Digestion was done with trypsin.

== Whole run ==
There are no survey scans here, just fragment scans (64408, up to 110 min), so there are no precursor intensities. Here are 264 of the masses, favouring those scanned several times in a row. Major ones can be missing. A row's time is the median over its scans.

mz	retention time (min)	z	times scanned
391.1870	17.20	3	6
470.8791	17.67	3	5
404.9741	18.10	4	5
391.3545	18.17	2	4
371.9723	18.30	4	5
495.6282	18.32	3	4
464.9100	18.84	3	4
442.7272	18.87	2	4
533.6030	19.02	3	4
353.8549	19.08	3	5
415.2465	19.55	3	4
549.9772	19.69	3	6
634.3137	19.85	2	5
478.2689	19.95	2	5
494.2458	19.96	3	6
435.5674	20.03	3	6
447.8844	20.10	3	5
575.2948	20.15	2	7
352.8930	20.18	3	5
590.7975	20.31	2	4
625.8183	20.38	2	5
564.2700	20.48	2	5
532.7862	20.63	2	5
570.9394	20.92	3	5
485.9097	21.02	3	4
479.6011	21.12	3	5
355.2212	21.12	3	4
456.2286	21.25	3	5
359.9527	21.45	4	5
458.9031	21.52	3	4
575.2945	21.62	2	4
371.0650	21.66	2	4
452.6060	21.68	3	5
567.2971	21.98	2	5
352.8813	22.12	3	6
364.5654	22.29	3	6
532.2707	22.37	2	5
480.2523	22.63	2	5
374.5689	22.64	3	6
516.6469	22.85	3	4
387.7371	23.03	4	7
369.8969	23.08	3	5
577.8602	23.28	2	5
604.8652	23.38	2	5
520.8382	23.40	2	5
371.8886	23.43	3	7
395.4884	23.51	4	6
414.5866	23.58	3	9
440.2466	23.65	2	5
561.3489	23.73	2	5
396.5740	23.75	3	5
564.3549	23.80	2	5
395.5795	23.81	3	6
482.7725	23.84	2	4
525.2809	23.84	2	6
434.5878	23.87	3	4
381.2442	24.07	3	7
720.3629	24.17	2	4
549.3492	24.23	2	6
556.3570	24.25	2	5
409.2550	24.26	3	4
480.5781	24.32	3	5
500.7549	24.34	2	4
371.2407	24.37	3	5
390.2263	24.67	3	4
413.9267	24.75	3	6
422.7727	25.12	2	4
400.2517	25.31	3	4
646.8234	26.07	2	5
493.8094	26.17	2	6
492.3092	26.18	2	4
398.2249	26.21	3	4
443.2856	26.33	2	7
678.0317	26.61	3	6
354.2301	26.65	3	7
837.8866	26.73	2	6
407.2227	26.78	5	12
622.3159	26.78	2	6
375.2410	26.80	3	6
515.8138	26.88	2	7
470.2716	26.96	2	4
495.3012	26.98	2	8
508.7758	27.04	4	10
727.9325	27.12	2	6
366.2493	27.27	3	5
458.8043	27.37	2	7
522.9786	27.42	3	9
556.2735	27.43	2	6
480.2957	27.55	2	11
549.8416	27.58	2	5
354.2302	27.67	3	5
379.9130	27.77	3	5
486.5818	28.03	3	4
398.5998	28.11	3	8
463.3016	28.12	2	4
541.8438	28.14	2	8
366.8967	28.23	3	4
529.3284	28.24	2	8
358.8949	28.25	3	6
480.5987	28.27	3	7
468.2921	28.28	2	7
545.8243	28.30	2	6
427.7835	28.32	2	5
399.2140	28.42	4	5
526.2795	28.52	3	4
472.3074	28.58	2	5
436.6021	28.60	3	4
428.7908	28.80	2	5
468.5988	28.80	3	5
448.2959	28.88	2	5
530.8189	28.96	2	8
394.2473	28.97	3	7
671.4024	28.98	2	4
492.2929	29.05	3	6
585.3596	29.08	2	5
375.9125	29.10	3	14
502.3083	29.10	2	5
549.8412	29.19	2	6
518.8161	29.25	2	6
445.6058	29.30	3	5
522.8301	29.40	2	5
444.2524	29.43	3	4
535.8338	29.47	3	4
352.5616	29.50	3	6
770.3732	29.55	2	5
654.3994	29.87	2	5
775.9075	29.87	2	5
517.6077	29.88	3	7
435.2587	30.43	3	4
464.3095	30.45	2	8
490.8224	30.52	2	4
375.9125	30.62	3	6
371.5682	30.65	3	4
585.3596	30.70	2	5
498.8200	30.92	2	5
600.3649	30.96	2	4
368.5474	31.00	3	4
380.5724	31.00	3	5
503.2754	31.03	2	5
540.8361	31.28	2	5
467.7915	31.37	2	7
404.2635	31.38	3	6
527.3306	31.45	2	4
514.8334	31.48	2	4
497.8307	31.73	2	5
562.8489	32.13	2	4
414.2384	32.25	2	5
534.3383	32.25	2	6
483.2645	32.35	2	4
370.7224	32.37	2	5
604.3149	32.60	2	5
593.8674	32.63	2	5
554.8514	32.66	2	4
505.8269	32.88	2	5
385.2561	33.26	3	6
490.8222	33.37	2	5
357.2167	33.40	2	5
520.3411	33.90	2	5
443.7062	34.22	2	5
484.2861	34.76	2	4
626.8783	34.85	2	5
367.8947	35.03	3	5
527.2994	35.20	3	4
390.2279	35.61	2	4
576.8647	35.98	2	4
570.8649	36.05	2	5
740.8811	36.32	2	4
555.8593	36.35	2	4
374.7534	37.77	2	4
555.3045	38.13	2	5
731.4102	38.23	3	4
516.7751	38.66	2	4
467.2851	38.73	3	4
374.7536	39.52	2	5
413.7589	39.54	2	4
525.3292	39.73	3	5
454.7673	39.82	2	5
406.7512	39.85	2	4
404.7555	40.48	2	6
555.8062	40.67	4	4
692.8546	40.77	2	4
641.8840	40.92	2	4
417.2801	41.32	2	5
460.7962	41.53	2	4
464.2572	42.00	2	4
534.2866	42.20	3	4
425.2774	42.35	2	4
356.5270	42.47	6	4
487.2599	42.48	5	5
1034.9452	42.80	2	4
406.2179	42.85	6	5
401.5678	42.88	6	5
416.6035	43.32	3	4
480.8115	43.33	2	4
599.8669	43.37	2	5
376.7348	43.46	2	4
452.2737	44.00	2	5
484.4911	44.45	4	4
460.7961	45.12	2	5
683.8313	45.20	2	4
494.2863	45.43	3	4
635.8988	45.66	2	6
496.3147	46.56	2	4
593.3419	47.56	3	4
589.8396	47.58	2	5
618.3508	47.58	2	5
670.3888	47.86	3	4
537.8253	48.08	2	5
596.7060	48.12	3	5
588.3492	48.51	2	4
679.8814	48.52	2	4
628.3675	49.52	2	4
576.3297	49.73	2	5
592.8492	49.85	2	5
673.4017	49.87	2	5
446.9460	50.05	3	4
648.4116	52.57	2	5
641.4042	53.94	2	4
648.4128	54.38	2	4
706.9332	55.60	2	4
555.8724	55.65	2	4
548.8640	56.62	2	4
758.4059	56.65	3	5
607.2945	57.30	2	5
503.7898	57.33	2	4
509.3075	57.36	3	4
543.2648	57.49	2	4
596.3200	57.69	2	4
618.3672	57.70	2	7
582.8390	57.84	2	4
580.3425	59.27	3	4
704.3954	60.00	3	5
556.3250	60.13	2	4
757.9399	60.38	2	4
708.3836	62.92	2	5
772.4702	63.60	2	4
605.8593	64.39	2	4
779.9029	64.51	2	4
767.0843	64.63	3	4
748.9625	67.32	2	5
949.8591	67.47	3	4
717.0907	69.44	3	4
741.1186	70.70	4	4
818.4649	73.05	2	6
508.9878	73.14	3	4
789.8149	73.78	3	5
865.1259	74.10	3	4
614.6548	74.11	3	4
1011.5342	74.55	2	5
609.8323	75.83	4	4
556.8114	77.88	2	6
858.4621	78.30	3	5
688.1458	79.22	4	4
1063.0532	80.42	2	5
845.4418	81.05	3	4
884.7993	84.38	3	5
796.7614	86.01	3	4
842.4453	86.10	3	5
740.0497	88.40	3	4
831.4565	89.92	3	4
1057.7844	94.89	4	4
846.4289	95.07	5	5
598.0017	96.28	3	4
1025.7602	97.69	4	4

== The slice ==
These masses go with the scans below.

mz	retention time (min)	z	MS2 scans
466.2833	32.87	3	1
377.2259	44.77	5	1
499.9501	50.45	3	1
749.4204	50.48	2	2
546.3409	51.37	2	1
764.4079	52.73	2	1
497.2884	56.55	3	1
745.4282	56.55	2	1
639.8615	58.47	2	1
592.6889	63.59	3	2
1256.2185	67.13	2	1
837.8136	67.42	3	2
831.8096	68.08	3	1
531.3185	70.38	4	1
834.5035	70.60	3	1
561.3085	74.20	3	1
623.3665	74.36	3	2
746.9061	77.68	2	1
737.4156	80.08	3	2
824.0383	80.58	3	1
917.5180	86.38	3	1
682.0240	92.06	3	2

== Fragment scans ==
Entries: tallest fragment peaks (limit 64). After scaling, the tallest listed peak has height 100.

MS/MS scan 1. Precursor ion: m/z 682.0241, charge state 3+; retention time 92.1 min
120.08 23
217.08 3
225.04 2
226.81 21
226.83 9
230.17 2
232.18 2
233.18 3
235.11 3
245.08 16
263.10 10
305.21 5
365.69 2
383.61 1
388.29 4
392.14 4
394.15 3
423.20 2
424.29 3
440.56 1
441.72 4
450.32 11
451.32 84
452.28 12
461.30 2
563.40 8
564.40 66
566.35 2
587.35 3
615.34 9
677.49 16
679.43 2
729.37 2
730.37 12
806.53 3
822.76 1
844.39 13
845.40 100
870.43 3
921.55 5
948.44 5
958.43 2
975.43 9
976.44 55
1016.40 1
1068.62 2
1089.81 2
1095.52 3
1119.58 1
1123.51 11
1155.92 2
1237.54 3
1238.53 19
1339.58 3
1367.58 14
Fragment annotation: imm. F = 120.08, internal DE-28 = 217.08, internal FD-28 = 235.11, internal DE = 245.08, internal FD = 263.10, cleaved tag = 305.21, internal FDE = 392.14, a1 = 424.29, y1 = 451.32, b1 = 452.28, y2 = 564.40, a2 = 587.35, b2 = 615.34, y3 = 677.49, b3 = 730.37, y4 = 806.53, b4 = 845.40, y5 = 921.55, a5 = 948.44, b5-18 = 958.43, b5 = 976.44, y6 = 1068.62, a6 = 1095.52, b6 = 1123.51, b7 = 1238.53, a8 = 1339.58, b8 = 1367.58
Best candidate: [TMTpro]-FYDDMFDELLK[TMTpro]
Conf.: 99%

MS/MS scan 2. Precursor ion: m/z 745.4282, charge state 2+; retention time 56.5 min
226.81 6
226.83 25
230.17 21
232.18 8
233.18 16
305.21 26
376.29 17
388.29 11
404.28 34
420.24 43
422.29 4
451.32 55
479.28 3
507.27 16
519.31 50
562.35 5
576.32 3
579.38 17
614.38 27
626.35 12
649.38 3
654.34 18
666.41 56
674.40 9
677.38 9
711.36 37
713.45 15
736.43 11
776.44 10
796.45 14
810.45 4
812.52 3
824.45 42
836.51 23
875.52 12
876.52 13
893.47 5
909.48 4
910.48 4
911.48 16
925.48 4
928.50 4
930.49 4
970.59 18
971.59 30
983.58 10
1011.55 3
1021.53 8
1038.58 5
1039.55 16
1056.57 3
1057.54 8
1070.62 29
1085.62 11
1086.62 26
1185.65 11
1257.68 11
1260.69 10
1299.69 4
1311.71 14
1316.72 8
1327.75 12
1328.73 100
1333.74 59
Fragment annotation: cleaved tag = 305.21, b1 = 420.24, y1 = 451.32, a2 = 479.28, b2 = 507.27, y2-17 = 562.35, y2 = 579.38, a3 = 626.35, y3-17 = 649.38, b3 = 654.34, y3 = 666.41, b4 = 711.36, a5 = 796.45, b5 = 824.45, y5 = 836.51, b6-18 = 893.47, b6 = 911.48, y6 = 983.58, b7-18 = 1021.53, y7 = 1070.62
Best candidate: [TMTpro]-DSFGISQK[TMTpro]
Conf.: 99%

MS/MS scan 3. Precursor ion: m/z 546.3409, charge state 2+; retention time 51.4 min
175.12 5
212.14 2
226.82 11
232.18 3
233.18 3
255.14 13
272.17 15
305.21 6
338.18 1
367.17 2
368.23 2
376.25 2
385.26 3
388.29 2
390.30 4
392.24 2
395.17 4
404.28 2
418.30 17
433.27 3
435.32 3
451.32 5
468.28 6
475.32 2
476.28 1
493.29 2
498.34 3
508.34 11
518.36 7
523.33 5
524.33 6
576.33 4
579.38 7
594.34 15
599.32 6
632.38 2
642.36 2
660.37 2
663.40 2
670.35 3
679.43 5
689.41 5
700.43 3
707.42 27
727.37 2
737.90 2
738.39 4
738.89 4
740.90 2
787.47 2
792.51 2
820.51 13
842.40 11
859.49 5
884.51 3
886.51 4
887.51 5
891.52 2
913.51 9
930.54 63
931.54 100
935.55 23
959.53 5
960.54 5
Fragment annotation: y1 = 175.12, y2-17 = 255.14, y2 = 272.17, cleaved tag = 305.21, y3-17 = 368.23, y3 = 385.26, b1 = 392.24, b2 = 493.29, y4 = 498.34, b3-18 = 576.33, b3 = 594.34, a4 = 679.43, b4-18 = 689.41, y6 = 700.43, b4 = 707.42, a5 = 792.51, b5 = 820.51
Best candidate: [TMTpro]-STTLIPR
Conf.: 50%
Alternative assignments: [TMTpro]-STTIIPR [50%]
Leucine and isoleucine cannot be told apart here.

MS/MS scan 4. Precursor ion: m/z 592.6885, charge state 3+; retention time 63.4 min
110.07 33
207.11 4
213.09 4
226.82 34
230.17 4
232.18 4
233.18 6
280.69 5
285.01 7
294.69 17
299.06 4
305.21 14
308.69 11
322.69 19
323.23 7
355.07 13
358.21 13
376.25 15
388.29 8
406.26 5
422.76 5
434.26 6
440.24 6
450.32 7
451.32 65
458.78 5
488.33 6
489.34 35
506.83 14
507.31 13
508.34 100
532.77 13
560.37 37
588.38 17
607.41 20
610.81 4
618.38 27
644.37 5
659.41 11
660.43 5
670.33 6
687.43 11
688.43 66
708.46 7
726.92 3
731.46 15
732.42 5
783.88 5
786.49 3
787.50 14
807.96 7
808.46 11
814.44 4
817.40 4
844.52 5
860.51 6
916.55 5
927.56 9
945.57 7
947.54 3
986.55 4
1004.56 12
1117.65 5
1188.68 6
Fragment annotation: imm. H = 110.07, y2^2 = 294.69, cleaved tag = 305.21, a1 = 406.26, b1 = 434.26, y1 = 451.32, y6^2 = 458.78, y2 = 588.38, b3 = 618.38, y3 = 659.41, b4 = 731.46, b5 = 860.51, y6 = 916.55, b6 = 947.54, b7-18 = 986.55, b7 = 1004.56, b8 = 1117.65, b9 = 1188.68
Best candidate: [TMTpro]-ELALQ[Deamidated]SGLAHK[TMTpro]
Conf.: 99%

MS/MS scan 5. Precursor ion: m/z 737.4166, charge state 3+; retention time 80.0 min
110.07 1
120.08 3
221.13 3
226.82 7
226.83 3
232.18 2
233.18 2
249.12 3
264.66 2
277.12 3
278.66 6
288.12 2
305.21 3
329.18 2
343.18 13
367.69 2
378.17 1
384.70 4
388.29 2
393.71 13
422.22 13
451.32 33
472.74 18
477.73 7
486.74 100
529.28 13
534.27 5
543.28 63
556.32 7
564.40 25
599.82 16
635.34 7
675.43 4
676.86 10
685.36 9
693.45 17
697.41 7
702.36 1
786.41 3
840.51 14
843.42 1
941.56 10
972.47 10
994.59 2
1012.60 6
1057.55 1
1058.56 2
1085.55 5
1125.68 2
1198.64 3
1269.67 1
Fragment annotation: imm. H = 110.07, imm. F = 120.08, internal TF-28 = 221.13, internal TF = 249.12, internal FE = 277.12, b2^2 = 278.66, internal ETG = 288.12, cleaved tag = 305.21, b3^2 = 343.18, internal TFE = 378.17, b4-18^2 = 384.70, b4^2 = 393.71, b5^2 = 422.22, y1 = 451.32, b6-18^2 = 477.73, b6^2 = 486.74, b7-18^2 = 534.27, b7^2 = 543.28, b2 = 556.32, y2 = 564.40, b8^2 = 599.82, b9^2 = 635.34, y3-18 = 675.43, b10-18^2 = 676.86, b3 = 685.36, y3 = 693.45, b4 = 786.41, y4 = 840.51, b5 = 843.42, y5 = 941.56, b6 = 972.47, y6-18 = 994.59, y6 = 1012.60, a7 = 1057.55, a7 isotope = 1058.56, b7 = 1085.55, y7 = 1125.68, b8 = 1198.64, b9 = 1269.67
Best candidate: [TMTpro]-NHETGELLATFELK[TMTpro]
Conf.: 99%

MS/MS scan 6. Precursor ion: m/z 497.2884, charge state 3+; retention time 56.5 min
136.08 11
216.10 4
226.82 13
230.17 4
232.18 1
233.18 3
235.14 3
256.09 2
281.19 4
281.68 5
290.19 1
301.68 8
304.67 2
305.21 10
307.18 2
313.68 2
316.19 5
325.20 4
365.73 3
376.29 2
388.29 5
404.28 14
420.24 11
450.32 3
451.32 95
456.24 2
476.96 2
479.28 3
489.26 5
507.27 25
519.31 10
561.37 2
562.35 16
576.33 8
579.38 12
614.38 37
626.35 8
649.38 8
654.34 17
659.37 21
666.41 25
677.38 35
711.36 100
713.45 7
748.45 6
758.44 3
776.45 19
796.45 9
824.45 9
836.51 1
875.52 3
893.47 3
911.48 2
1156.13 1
The same neutral mass as scan 2, in a different charge state and at about the same time. Recurring here: scan 2's b3, b4, b5, b6, y1, y2, y3 and y5.
Fragment annotation: internal SQ = 216.10, y2-17^2 = 281.68, y2^2 = 290.19, cleaved tag = 305.21, y3-17^2 = 325.20, b1 = 420.24, y1 = 451.32, a2 = 479.28, b2-18 = 489.26, b2 = 507.27, y2-18 = 561.37, y2-17 = 562.35, y2 = 579.38, a3 = 626.35, y3-17 = 649.38, b3 = 654.34, y3 = 666.41, b4 = 711.36, a5 = 796.45, b5 = 824.45, y5 = 836.51, b6-18 = 893.47, b6 = 911.48
Best candidate: [TMTpro]-DSFGISQK[TMTpro]
Conf.: 99%

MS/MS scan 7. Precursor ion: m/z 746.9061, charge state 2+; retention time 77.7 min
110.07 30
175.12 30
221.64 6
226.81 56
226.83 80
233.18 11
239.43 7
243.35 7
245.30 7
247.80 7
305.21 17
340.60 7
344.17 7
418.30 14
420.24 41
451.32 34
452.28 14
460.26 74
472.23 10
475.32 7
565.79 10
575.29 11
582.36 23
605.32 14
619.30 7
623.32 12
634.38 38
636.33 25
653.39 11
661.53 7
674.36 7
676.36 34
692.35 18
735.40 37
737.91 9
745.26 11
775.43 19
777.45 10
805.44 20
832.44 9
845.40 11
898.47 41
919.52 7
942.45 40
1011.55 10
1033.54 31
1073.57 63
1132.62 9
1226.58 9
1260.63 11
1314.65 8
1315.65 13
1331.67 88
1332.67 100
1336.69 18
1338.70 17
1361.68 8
Fragment annotation: y1 = 175.12, cleaved tag = 305.21, y2-17 = 344.17, b1 = 420.24, y3 = 460.26, y4 = 575.29, b4 = 692.35, prec-18^2 = 737.91, b5 = 805.44, b7 = 1033.54, y9 = 1073.57, b8 = 1132.62
Best candidate: [TMTpro]-DGSQLLDVWR
Conf.: 98%

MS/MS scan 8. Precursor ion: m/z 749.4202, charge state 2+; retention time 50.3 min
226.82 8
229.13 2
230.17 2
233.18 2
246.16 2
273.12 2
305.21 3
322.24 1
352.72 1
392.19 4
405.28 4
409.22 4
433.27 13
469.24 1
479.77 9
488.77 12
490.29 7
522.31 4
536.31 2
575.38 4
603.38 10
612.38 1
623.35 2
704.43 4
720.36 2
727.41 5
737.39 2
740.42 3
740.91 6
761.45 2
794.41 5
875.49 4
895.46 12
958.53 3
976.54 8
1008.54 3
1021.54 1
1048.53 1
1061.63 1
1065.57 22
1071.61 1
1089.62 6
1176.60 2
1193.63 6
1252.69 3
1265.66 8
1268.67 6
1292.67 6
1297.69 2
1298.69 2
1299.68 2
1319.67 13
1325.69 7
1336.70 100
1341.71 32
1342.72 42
Fragment annotation: y2-17 = 229.13, y2 = 246.16, internal TGN = 273.12, cleaved tag = 305.21, y3-17 = 392.19, a1 = 405.28, y3 = 409.22, b1 = 433.27, b2 = 490.29, y4 = 522.31, a3 = 575.38, b3 = 603.38, y5 = 623.35, b4 = 704.43, y6-17 = 720.36, y6 = 737.39, prec-18^2 = 740.42, prec-17^2 = 740.91, b5 = 761.45, y7 = 794.41, b6 = 875.49, y8 = 895.46, b7-18 = 958.53, b7 = 976.54, y9 = 1008.54, y10-17 = 1048.53, a8 = 1061.63, y10 = 1065.57, b8-18 = 1071.61, b8 = 1089.62, b9 = 1252.69
Best candidate: [TMTpro]-QGITGNTLYAR
Conf.: 99%

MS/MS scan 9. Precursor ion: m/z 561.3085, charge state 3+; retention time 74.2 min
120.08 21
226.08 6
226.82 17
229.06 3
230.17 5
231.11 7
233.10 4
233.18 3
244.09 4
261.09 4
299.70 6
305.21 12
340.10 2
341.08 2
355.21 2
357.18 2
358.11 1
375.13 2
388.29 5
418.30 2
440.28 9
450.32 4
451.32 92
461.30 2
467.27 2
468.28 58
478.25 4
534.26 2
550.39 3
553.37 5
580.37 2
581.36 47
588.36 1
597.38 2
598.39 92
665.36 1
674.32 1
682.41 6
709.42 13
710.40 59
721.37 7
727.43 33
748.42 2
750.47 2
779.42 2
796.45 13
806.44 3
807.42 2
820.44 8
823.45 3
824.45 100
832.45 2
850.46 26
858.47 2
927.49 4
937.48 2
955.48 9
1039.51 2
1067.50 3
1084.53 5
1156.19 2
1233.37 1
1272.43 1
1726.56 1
Fragment annotation: imm. F = 120.08, internal EN-18 = 226.08, internal ME-28 = 233.10, internal EN = 244.09, internal ME = 261.09, y2^2 = 299.70, cleaved tag = 305.21, internal LEN = 357.18, internal ENM = 375.13, a1 = 440.28, y1 = 451.32, b1 = 468.28, y5-17^2 = 478.25, a2 = 553.37, b2 = 581.36, y2 = 598.39, a3 = 682.41, y3-18 = 709.42, b3 = 710.40, y3 = 727.43, a4 = 796.45, b4-18 = 806.44, b4-17 = 807.42, b4 = 824.45, y4 = 858.47, a5 = 927.49, b5-18 = 937.48, b5 = 955.48, b6-17 = 1067.50, b6 = 1084.53
Best candidate: [TMTpro]-YLENMEFK[TMTpro]
Conf.: 99%

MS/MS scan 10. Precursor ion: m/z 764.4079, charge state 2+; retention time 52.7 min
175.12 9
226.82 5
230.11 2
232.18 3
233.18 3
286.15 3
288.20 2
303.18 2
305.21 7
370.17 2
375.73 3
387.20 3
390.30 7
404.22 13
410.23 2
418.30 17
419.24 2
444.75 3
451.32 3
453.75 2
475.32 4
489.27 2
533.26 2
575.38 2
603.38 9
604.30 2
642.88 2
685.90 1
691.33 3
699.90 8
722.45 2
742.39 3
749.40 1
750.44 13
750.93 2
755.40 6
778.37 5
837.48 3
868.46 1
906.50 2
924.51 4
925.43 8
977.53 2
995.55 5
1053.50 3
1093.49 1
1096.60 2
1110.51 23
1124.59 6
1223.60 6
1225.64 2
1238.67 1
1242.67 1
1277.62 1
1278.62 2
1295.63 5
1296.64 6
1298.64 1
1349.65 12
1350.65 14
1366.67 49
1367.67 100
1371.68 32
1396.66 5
Fragment annotation: y1 = 175.12, y2-17 = 286.15, y2 = 303.18, cleaved tag = 305.21, y3-17 = 387.20, a1 = 390.30, y3 = 404.22, b1 = 418.30, b2 = 475.32, y4 = 533.26, a3 = 575.38, b3 = 603.38, y5 = 604.30, y6 = 691.33, a4 = 722.45, b4 = 750.44, prec-18^2 = 755.40, y7 = 778.37, b5 = 837.48, b6-18 = 906.50, b6 = 924.51, y8 = 925.43, b7-18 = 977.53, b7 = 995.55, y9 = 1053.50, y10-17 = 1093.49, a8 = 1096.60, y10 = 1110.51, b8 = 1124.59, b9 = 1225.64
Best candidate: [TMTpro]-LGQFSSAETQR
Conf.: 99%

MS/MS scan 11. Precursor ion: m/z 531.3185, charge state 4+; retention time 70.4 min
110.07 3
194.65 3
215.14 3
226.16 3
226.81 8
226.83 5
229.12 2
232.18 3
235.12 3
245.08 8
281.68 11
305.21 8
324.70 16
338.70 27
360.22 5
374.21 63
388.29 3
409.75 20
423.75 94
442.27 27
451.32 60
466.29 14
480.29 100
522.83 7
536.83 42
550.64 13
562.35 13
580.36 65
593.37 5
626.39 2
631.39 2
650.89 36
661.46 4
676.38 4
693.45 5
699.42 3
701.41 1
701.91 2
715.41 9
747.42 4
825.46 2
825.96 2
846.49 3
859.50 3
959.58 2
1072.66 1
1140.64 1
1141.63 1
Fragment annotation: imm. H = 110.07, y1^2 = 226.16, internal LD = 229.12, internal PH = 235.12, internal DE = 245.08, y2-18^2 = 281.68, cleaved tag = 305.21, b3^2 = 338.70, b4^2 = 374.21, b5^2 = 423.75, b1 = 442.27, y1 = 451.32, b6^2 = 480.29, b7^2 = 536.83, y2-18 = 562.35, y2 = 580.36, b8^2 = 593.37, internal PHAVLL = 631.39, b9^2 = 650.89, b3 = 676.38, y3 = 693.45, b10^2 = 715.41, b4 = 747.42, b5 = 846.49, b6 = 959.58, b7 = 1072.66
Best candidate: [TMTpro]-HPHAVLLLDEIEK[TMTpro]
Conf.: 99%

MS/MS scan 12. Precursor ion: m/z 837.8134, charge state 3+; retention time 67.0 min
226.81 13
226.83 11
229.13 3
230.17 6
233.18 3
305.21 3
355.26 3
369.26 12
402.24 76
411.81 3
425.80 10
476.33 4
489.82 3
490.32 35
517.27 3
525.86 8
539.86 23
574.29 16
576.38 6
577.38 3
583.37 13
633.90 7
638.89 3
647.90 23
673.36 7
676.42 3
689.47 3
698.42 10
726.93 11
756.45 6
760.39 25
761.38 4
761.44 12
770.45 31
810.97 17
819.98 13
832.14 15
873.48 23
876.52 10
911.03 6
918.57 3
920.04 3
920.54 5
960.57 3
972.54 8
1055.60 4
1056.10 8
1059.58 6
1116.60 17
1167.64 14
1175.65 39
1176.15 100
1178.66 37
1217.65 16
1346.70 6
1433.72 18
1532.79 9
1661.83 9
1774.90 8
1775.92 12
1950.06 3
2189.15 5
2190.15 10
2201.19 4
Fragment annotation: y2-17 = 229.13, cleaved tag = 305.21, b1^2 = 369.26, y4 = 402.24, b2^2 = 425.80, b3^2 = 490.32, y5 = 517.27, b4^2 = 539.86, y6 = 574.29, b5^2 = 583.37, b6-18^2 = 638.89, b6^2 = 647.90, y7 = 673.36, b7^2 = 698.42, b8^2 = 726.93, y8 = 760.39, b9-18^2 = 761.44, b9^2 = 770.45, b10-18^2 = 810.97, b10^2 = 819.98, prec-17^3 = 832.14, y9 = 873.48, b11^2 = 876.52, b12-18^2 = 911.03, b12^2 = 920.04, b12^2 isotope = 920.54, b13-18^2 = 960.57, y10 = 972.54, b15^2 = 1055.60, b15^2 isotope = 1056.10, y11 = 1059.58, y12 = 1116.60, y13 = 1217.65, y14 = 1346.70, y15 = 1433.72, y16 = 1532.79, y17 = 1661.83, y18 = 1774.90, y18 isotope = 1775.92
Best candidate: [TMTpro]-K[TMTpro]IEVSETGSVLSVGDGVAR
Conf.: 99%

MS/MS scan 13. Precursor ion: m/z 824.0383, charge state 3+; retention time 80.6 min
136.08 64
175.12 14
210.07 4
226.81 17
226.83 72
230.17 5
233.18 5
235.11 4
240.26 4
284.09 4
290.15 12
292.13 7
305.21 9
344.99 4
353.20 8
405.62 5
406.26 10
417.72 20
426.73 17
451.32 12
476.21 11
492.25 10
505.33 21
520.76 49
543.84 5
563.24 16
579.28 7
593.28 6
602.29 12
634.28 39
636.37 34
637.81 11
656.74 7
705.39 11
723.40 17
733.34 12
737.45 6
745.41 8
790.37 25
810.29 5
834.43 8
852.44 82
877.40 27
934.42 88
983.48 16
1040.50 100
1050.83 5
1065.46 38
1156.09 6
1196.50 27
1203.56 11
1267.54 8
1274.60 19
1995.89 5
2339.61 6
Fragment annotation: imm. Y = 136.08, y1 = 175.12, internal YA = 235.11, y2 = 290.15, internal GYA = 292.13, cleaved tag = 305.21, b1 = 406.26, y4 = 476.21, b2 = 505.33, y5 = 563.24, y6 = 634.28, b3 = 636.37, b4-18 = 705.39, b4 = 723.40, y7 = 733.34, y8 = 790.37, b5-18 = 834.43, b5 = 852.44, y9 = 877.40, y10 = 934.42, b6 = 983.48, b7 = 1040.50, y11 = 1065.46, y12 = 1196.50, b8 = 1203.56, y13 = 1267.54, b9 = 1274.60
Best candidate: [TMTpro]-TVMSEMGYAMMGSGVASGEDR
Conf.: 99%

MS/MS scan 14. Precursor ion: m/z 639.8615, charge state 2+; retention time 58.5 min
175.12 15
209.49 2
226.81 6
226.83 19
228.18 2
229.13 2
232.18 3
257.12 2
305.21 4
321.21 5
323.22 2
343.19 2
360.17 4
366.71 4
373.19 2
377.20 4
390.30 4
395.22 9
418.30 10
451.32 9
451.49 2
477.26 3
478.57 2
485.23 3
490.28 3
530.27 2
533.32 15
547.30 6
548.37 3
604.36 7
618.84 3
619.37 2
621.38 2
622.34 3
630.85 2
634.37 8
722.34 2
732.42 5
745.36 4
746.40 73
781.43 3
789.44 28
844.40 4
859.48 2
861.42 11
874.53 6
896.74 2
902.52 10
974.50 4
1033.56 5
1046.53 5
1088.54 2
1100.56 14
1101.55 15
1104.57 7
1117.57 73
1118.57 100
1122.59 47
Fragment annotation: y1 = 175.12, y2-17 = 229.13, internal AQG = 257.12, cleaved tag = 305.21, y3-17 = 360.17, internal GIMA = 373.19, y3 = 377.20, a1 = 390.30, b1 = 418.30, y4 = 490.28, y5-17 = 530.27, b2 = 533.32, y5 = 547.30, b3 = 604.36, prec-18^2 = 630.85, b4 = 732.42, y7 = 746.40, b5 = 789.44, y8-17 = 844.40, y8 = 861.42, a6 = 874.53, b6 = 902.52, b7 = 1033.56
Best candidate: [TMTpro]-LDAQGIMAR
Conf.: 99%

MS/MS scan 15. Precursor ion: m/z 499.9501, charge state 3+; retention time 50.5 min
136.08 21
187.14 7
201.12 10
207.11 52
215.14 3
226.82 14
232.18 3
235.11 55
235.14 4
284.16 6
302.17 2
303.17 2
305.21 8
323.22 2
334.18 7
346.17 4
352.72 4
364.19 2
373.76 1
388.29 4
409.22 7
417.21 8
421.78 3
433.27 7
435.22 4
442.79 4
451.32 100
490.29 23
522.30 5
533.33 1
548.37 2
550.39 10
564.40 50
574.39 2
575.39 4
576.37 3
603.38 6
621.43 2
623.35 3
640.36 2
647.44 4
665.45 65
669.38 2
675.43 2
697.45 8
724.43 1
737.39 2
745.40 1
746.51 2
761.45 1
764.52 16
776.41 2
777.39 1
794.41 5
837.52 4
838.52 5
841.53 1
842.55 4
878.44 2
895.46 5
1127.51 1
Same neutral mass as scan 8, in a different charge state and at about the same time. Shared peaks include that scan's b3, b5, y3, y4, y5, y6, y7 and y8.
Fragment annotation: imm. Y = 136.08, y5-18^2 = 303.17, cleaved tag = 305.21, y3 = 409.22, b1 = 433.27, b2 = 490.29, y4 = 522.30, a3 = 575.39, b3 = 603.38, y5 = 623.35, y6 = 737.39, b5 = 761.45, y7-18 = 776.41, y7-17 = 777.39, y7 = 794.41, y8-17 = 878.44, y8 = 895.46
Best candidate: [TMTpro]-QGITGNTLYAR
Conf.: 99%

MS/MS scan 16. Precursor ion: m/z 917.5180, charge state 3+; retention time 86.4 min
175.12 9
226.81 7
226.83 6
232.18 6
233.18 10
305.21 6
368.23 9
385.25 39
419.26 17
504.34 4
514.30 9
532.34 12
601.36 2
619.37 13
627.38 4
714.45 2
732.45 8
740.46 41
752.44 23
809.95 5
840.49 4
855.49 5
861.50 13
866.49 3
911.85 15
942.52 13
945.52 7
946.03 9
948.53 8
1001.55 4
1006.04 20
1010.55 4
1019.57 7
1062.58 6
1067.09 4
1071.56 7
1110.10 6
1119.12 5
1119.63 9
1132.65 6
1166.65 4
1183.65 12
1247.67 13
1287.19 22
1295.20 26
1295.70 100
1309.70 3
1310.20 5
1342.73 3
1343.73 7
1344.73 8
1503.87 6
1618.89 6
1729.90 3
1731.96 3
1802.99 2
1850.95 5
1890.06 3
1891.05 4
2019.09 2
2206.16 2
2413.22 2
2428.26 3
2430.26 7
Fragment annotation: y1 = 175.12, cleaved tag = 305.21, y3-17 = 368.23, y3 = 385.25, b1 = 419.26, a2 = 504.34, y4 = 514.30, b2 = 532.34, b3-18 = 601.36, b3 = 619.37, y5 = 627.38, b4-18 = 714.45, b4 = 732.45, y6 = 740.46, y10^2 = 752.44, y11^2 = 809.95, b10^2 = 840.49, y7 = 855.49, b5 = 861.50, y12^2 = 866.49, prec-17^3 = 911.85, y8 = 942.52, y14^2 = 945.52, y14^2 isotope = 946.03, b6 = 948.53, b7-18 = 1001.55, b13^2 = 1006.04, b7 = 1019.57, b14^2 = 1062.58, y9 = 1071.56, y17^2 = 1110.10, b15^2 = 1119.12, b15^2 isotope = 1119.63, b8 = 1132.65, y18^2 = 1166.65, b16^2 = 1183.65, b9 = 1247.67, y10 = 1503.87, y11 = 1618.89, y14 = 1890.06, y14 isotope = 1891.05, y15 = 2019.09
Best candidate: [TMTpro]-NLSLESAIDK[TMTpro]ESDLLEPLR
Conf.: 99%

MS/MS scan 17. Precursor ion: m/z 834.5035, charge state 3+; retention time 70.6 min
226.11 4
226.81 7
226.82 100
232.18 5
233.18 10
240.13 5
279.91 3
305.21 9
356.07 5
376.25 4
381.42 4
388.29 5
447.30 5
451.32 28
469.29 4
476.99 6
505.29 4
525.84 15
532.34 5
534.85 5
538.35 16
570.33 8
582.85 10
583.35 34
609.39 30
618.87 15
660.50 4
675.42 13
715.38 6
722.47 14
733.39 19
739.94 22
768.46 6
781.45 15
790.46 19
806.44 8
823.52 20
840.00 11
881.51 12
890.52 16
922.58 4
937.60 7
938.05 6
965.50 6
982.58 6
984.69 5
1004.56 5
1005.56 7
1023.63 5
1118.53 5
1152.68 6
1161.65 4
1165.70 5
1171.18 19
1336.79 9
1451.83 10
Fragment annotation: cleaved tag = 305.21, b1 = 376.25, y1 = 451.32, b2 = 505.29, b4^2 = 525.84, y2 = 538.35, b5^2 = 583.35, y3 = 609.39, b6^2 = 618.87, b7^2 = 675.42, y4 = 722.47, b8^2 = 739.94, b9-18^2 = 781.45, b9^2 = 790.46, y5 = 823.52, b10^2 = 840.00, b11-18^2 = 881.51, b11^2 = 890.52, y6 = 922.58, b3 = 937.60, b12-18^2 = 938.05, b13^2 = 982.58, y7 = 1023.63, y8 = 1152.68, b5 = 1165.70, y10 = 1336.79, y11 = 1451.83
Best candidate: [TMTpro]-AEK[TMTpro]IN[Deamidated]ALETVTIASK[TMTpro]
Conf.: 99%

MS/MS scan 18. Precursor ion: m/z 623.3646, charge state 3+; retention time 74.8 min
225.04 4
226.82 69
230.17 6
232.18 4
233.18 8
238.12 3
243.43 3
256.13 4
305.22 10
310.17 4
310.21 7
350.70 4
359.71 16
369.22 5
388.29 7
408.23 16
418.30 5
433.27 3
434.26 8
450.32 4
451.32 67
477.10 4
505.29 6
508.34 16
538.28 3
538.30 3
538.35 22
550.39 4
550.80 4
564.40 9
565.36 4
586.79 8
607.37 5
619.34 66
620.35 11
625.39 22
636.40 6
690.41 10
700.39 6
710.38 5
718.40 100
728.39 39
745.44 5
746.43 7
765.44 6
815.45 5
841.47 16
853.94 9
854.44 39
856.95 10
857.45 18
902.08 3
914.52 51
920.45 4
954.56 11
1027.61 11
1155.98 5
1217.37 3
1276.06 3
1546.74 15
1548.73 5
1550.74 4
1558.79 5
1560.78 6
Fragment annotation: cleaved tag = 305.22, internal PVI = 310.21, b1 = 434.26, y1 = 451.32, b2 = 505.29, y2 = 538.35, y3-18 = 607.37, b3 = 619.34, y3 = 625.39, a4 = 690.41, b4-18 = 700.39, y4-18 = 710.38, b4 = 718.40, y4 = 728.39, b5 = 815.45, y5 = 841.47, b6 = 914.52, y6 = 954.56, b7 = 1027.61
Best candidate: [TMTpro]-EANVPVILCSSK[TMTpro]
Conf.: 99%

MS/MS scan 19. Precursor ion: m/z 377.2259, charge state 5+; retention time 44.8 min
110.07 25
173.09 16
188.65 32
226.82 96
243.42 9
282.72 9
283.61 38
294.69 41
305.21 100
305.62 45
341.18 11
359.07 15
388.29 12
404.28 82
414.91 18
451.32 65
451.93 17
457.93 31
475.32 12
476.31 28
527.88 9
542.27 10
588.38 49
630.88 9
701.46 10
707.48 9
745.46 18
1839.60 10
Fragment annotation: imm. H = 110.07, y2^2 = 294.69, cleaved tag = 305.21, b1 = 404.28, y1 = 451.32, b2 = 475.32, y5^2 = 476.31, y2 = 588.38, y8-18^2 = 630.88, y3 = 701.46
Best candidate: [TMTpro]-VAEETPHLIHK[TMTpro]
Conf.: 99%

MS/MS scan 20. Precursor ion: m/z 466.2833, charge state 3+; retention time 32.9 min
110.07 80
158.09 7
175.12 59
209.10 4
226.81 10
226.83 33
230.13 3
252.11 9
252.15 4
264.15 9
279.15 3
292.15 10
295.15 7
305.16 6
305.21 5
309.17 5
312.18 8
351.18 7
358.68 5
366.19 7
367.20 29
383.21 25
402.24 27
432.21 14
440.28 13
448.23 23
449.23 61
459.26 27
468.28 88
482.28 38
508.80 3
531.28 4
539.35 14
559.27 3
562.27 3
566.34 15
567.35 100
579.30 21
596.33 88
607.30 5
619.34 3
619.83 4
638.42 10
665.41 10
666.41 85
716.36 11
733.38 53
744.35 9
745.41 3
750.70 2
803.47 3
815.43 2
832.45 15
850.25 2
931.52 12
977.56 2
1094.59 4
Fragment annotation: nothing assigned
Best candidate: unassigned
Some peaks fit a peptide that may have been co-isolated: [TMTpro]-YVVHNVAHR (3+), giving y1 = 175.12, y2 = 312.18, y3 = 383.21, y4 = 482.28, b2 = 567.35, y5 = 596.33, b3 = 666.41, y6 = 733.38, b4 = 803.47, y7 = 832.45, y8 = 931.52

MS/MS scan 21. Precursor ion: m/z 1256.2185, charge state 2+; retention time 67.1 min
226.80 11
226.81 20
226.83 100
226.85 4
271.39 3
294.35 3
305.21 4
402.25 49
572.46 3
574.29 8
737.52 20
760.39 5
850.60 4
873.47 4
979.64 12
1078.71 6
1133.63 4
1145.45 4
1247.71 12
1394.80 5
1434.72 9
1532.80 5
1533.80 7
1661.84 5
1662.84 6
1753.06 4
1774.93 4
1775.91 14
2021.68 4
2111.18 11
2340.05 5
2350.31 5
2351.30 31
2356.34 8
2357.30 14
Same neutral mass as scan 12, in a different charge state and at about the same time. Shared peaks include that scan's y4, y6, y8, y9, y16, y17 and y18.
Fragment annotation: cleaved tag = 305.21, y4 = 402.25, y6 = 574.29, b1 = 737.52, y8 = 760.39, b2 = 850.60, y9 = 873.47, b3 = 979.64, b4 = 1078.71, b17^2 = 1133.63, prec-17^2 = 1247.71, y16 = 1532.80, y16 isotope = 1533.80, y17 = 1661.84, y17 isotope = 1662.84, y18 = 1774.93
Best candidate: [TMTpro]-K[TMTpro]IEVSETGSVLSVGDGVAR
Conf.: 99%

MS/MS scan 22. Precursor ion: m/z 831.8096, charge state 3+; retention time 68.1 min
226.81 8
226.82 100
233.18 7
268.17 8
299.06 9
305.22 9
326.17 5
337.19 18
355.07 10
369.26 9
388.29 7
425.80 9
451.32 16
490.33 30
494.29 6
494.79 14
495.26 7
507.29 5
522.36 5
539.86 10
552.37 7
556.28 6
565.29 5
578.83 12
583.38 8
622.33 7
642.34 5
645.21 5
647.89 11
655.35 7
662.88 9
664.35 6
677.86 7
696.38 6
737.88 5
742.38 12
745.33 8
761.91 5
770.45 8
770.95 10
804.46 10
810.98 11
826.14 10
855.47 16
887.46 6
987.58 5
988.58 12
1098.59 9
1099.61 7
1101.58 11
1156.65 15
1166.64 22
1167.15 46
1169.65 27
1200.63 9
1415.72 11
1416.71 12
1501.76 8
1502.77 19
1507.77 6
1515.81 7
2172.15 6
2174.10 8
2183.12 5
Compared with scan 12, the neutral mass is about 18.01 Da lighter. The peaks in common include that scan's b1^2, b2^2, b3^2, b4^2, b5^2, b6^2 and b9^2. Moved by the same mass: that scan's y6 to 556.28, y7 to 655.35, y8 to 742.38, y9 to 855.47, y12 to 1098.59.
Fragment annotation: cleaved tag = 305.22, b1^2 = 369.26, b2^2 = 425.80, b3^2 = 490.33, b4^2 = 539.86, y6 = 556.28, b5^2 = 583.38, b6^2 = 647.89, y7 = 655.35, y8 = 742.38, b9^2 = 770.45, b10-18^2 = 810.98, prec-17^3 = 826.14, y9 = 855.47, y12 = 1098.59, y15 = 1415.72, y15 isotope = 1416.71
Best candidate: [TMTpro]-K[TMTpro]IEVSETGSVLSVGD[Dehydrated]GVAR
Conf.: 80%

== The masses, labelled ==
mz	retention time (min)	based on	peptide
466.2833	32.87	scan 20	unknown
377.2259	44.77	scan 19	[TMTpro]-VAEETPHLIHK[TMTpro]
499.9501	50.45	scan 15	[TMTpro]-QGITGNTLYAR
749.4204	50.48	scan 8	[TMTpro]-QGITGNTLYAR
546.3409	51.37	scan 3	[TMTpro]-STTLIPR (I or L uncertain)
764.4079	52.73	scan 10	[TMTpro]-LGQFSSAETQR
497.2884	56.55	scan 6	[TMTpro]-DSFGISQK[TMTpro]
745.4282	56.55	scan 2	[TMTpro]-DSFGISQK[TMTpro]
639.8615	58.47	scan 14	[TMTpro]-LDAQGIMAR
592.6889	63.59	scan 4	[TMTpro]-ELALQ[Deamidated]SGLAHK[TMTpro]
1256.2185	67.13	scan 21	[TMTpro]-K[TMTpro]IEVSETGSVLSVGDGVAR
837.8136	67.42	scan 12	[TMTpro]-K[TMTpro]IEVSETGSVLSVGDGVAR
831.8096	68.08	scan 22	[TMTpro]-K[TMTpro]IEVSETGSVLSVGD[Dehydrated]GVAR (uncertain)
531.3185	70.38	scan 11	[TMTpro]-HPHAVLLLDEIEK[TMTpro]
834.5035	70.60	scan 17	[TMTpro]-AEK[TMTpro]IN[Deamidated]ALETVTIASK[TMTpro]
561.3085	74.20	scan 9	[TMTpro]-YLENMEFK[TMTpro]
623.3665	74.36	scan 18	[TMTpro]-EANVPVILCSSK[TMTpro]
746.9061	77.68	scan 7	[TMTpro]-DGSQLLDVWR
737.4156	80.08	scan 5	[TMTpro]-NHETGELLATFELK[TMTpro]
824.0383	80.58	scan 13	[TMTpro]-TVMSEMGYAMMGSGVASGEDR
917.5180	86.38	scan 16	[TMTpro]-NLSLESAIDK[TMTpro]ESDLLEPLR
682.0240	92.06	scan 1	[TMTpro]-FYDDMFDELLK[TMTpro]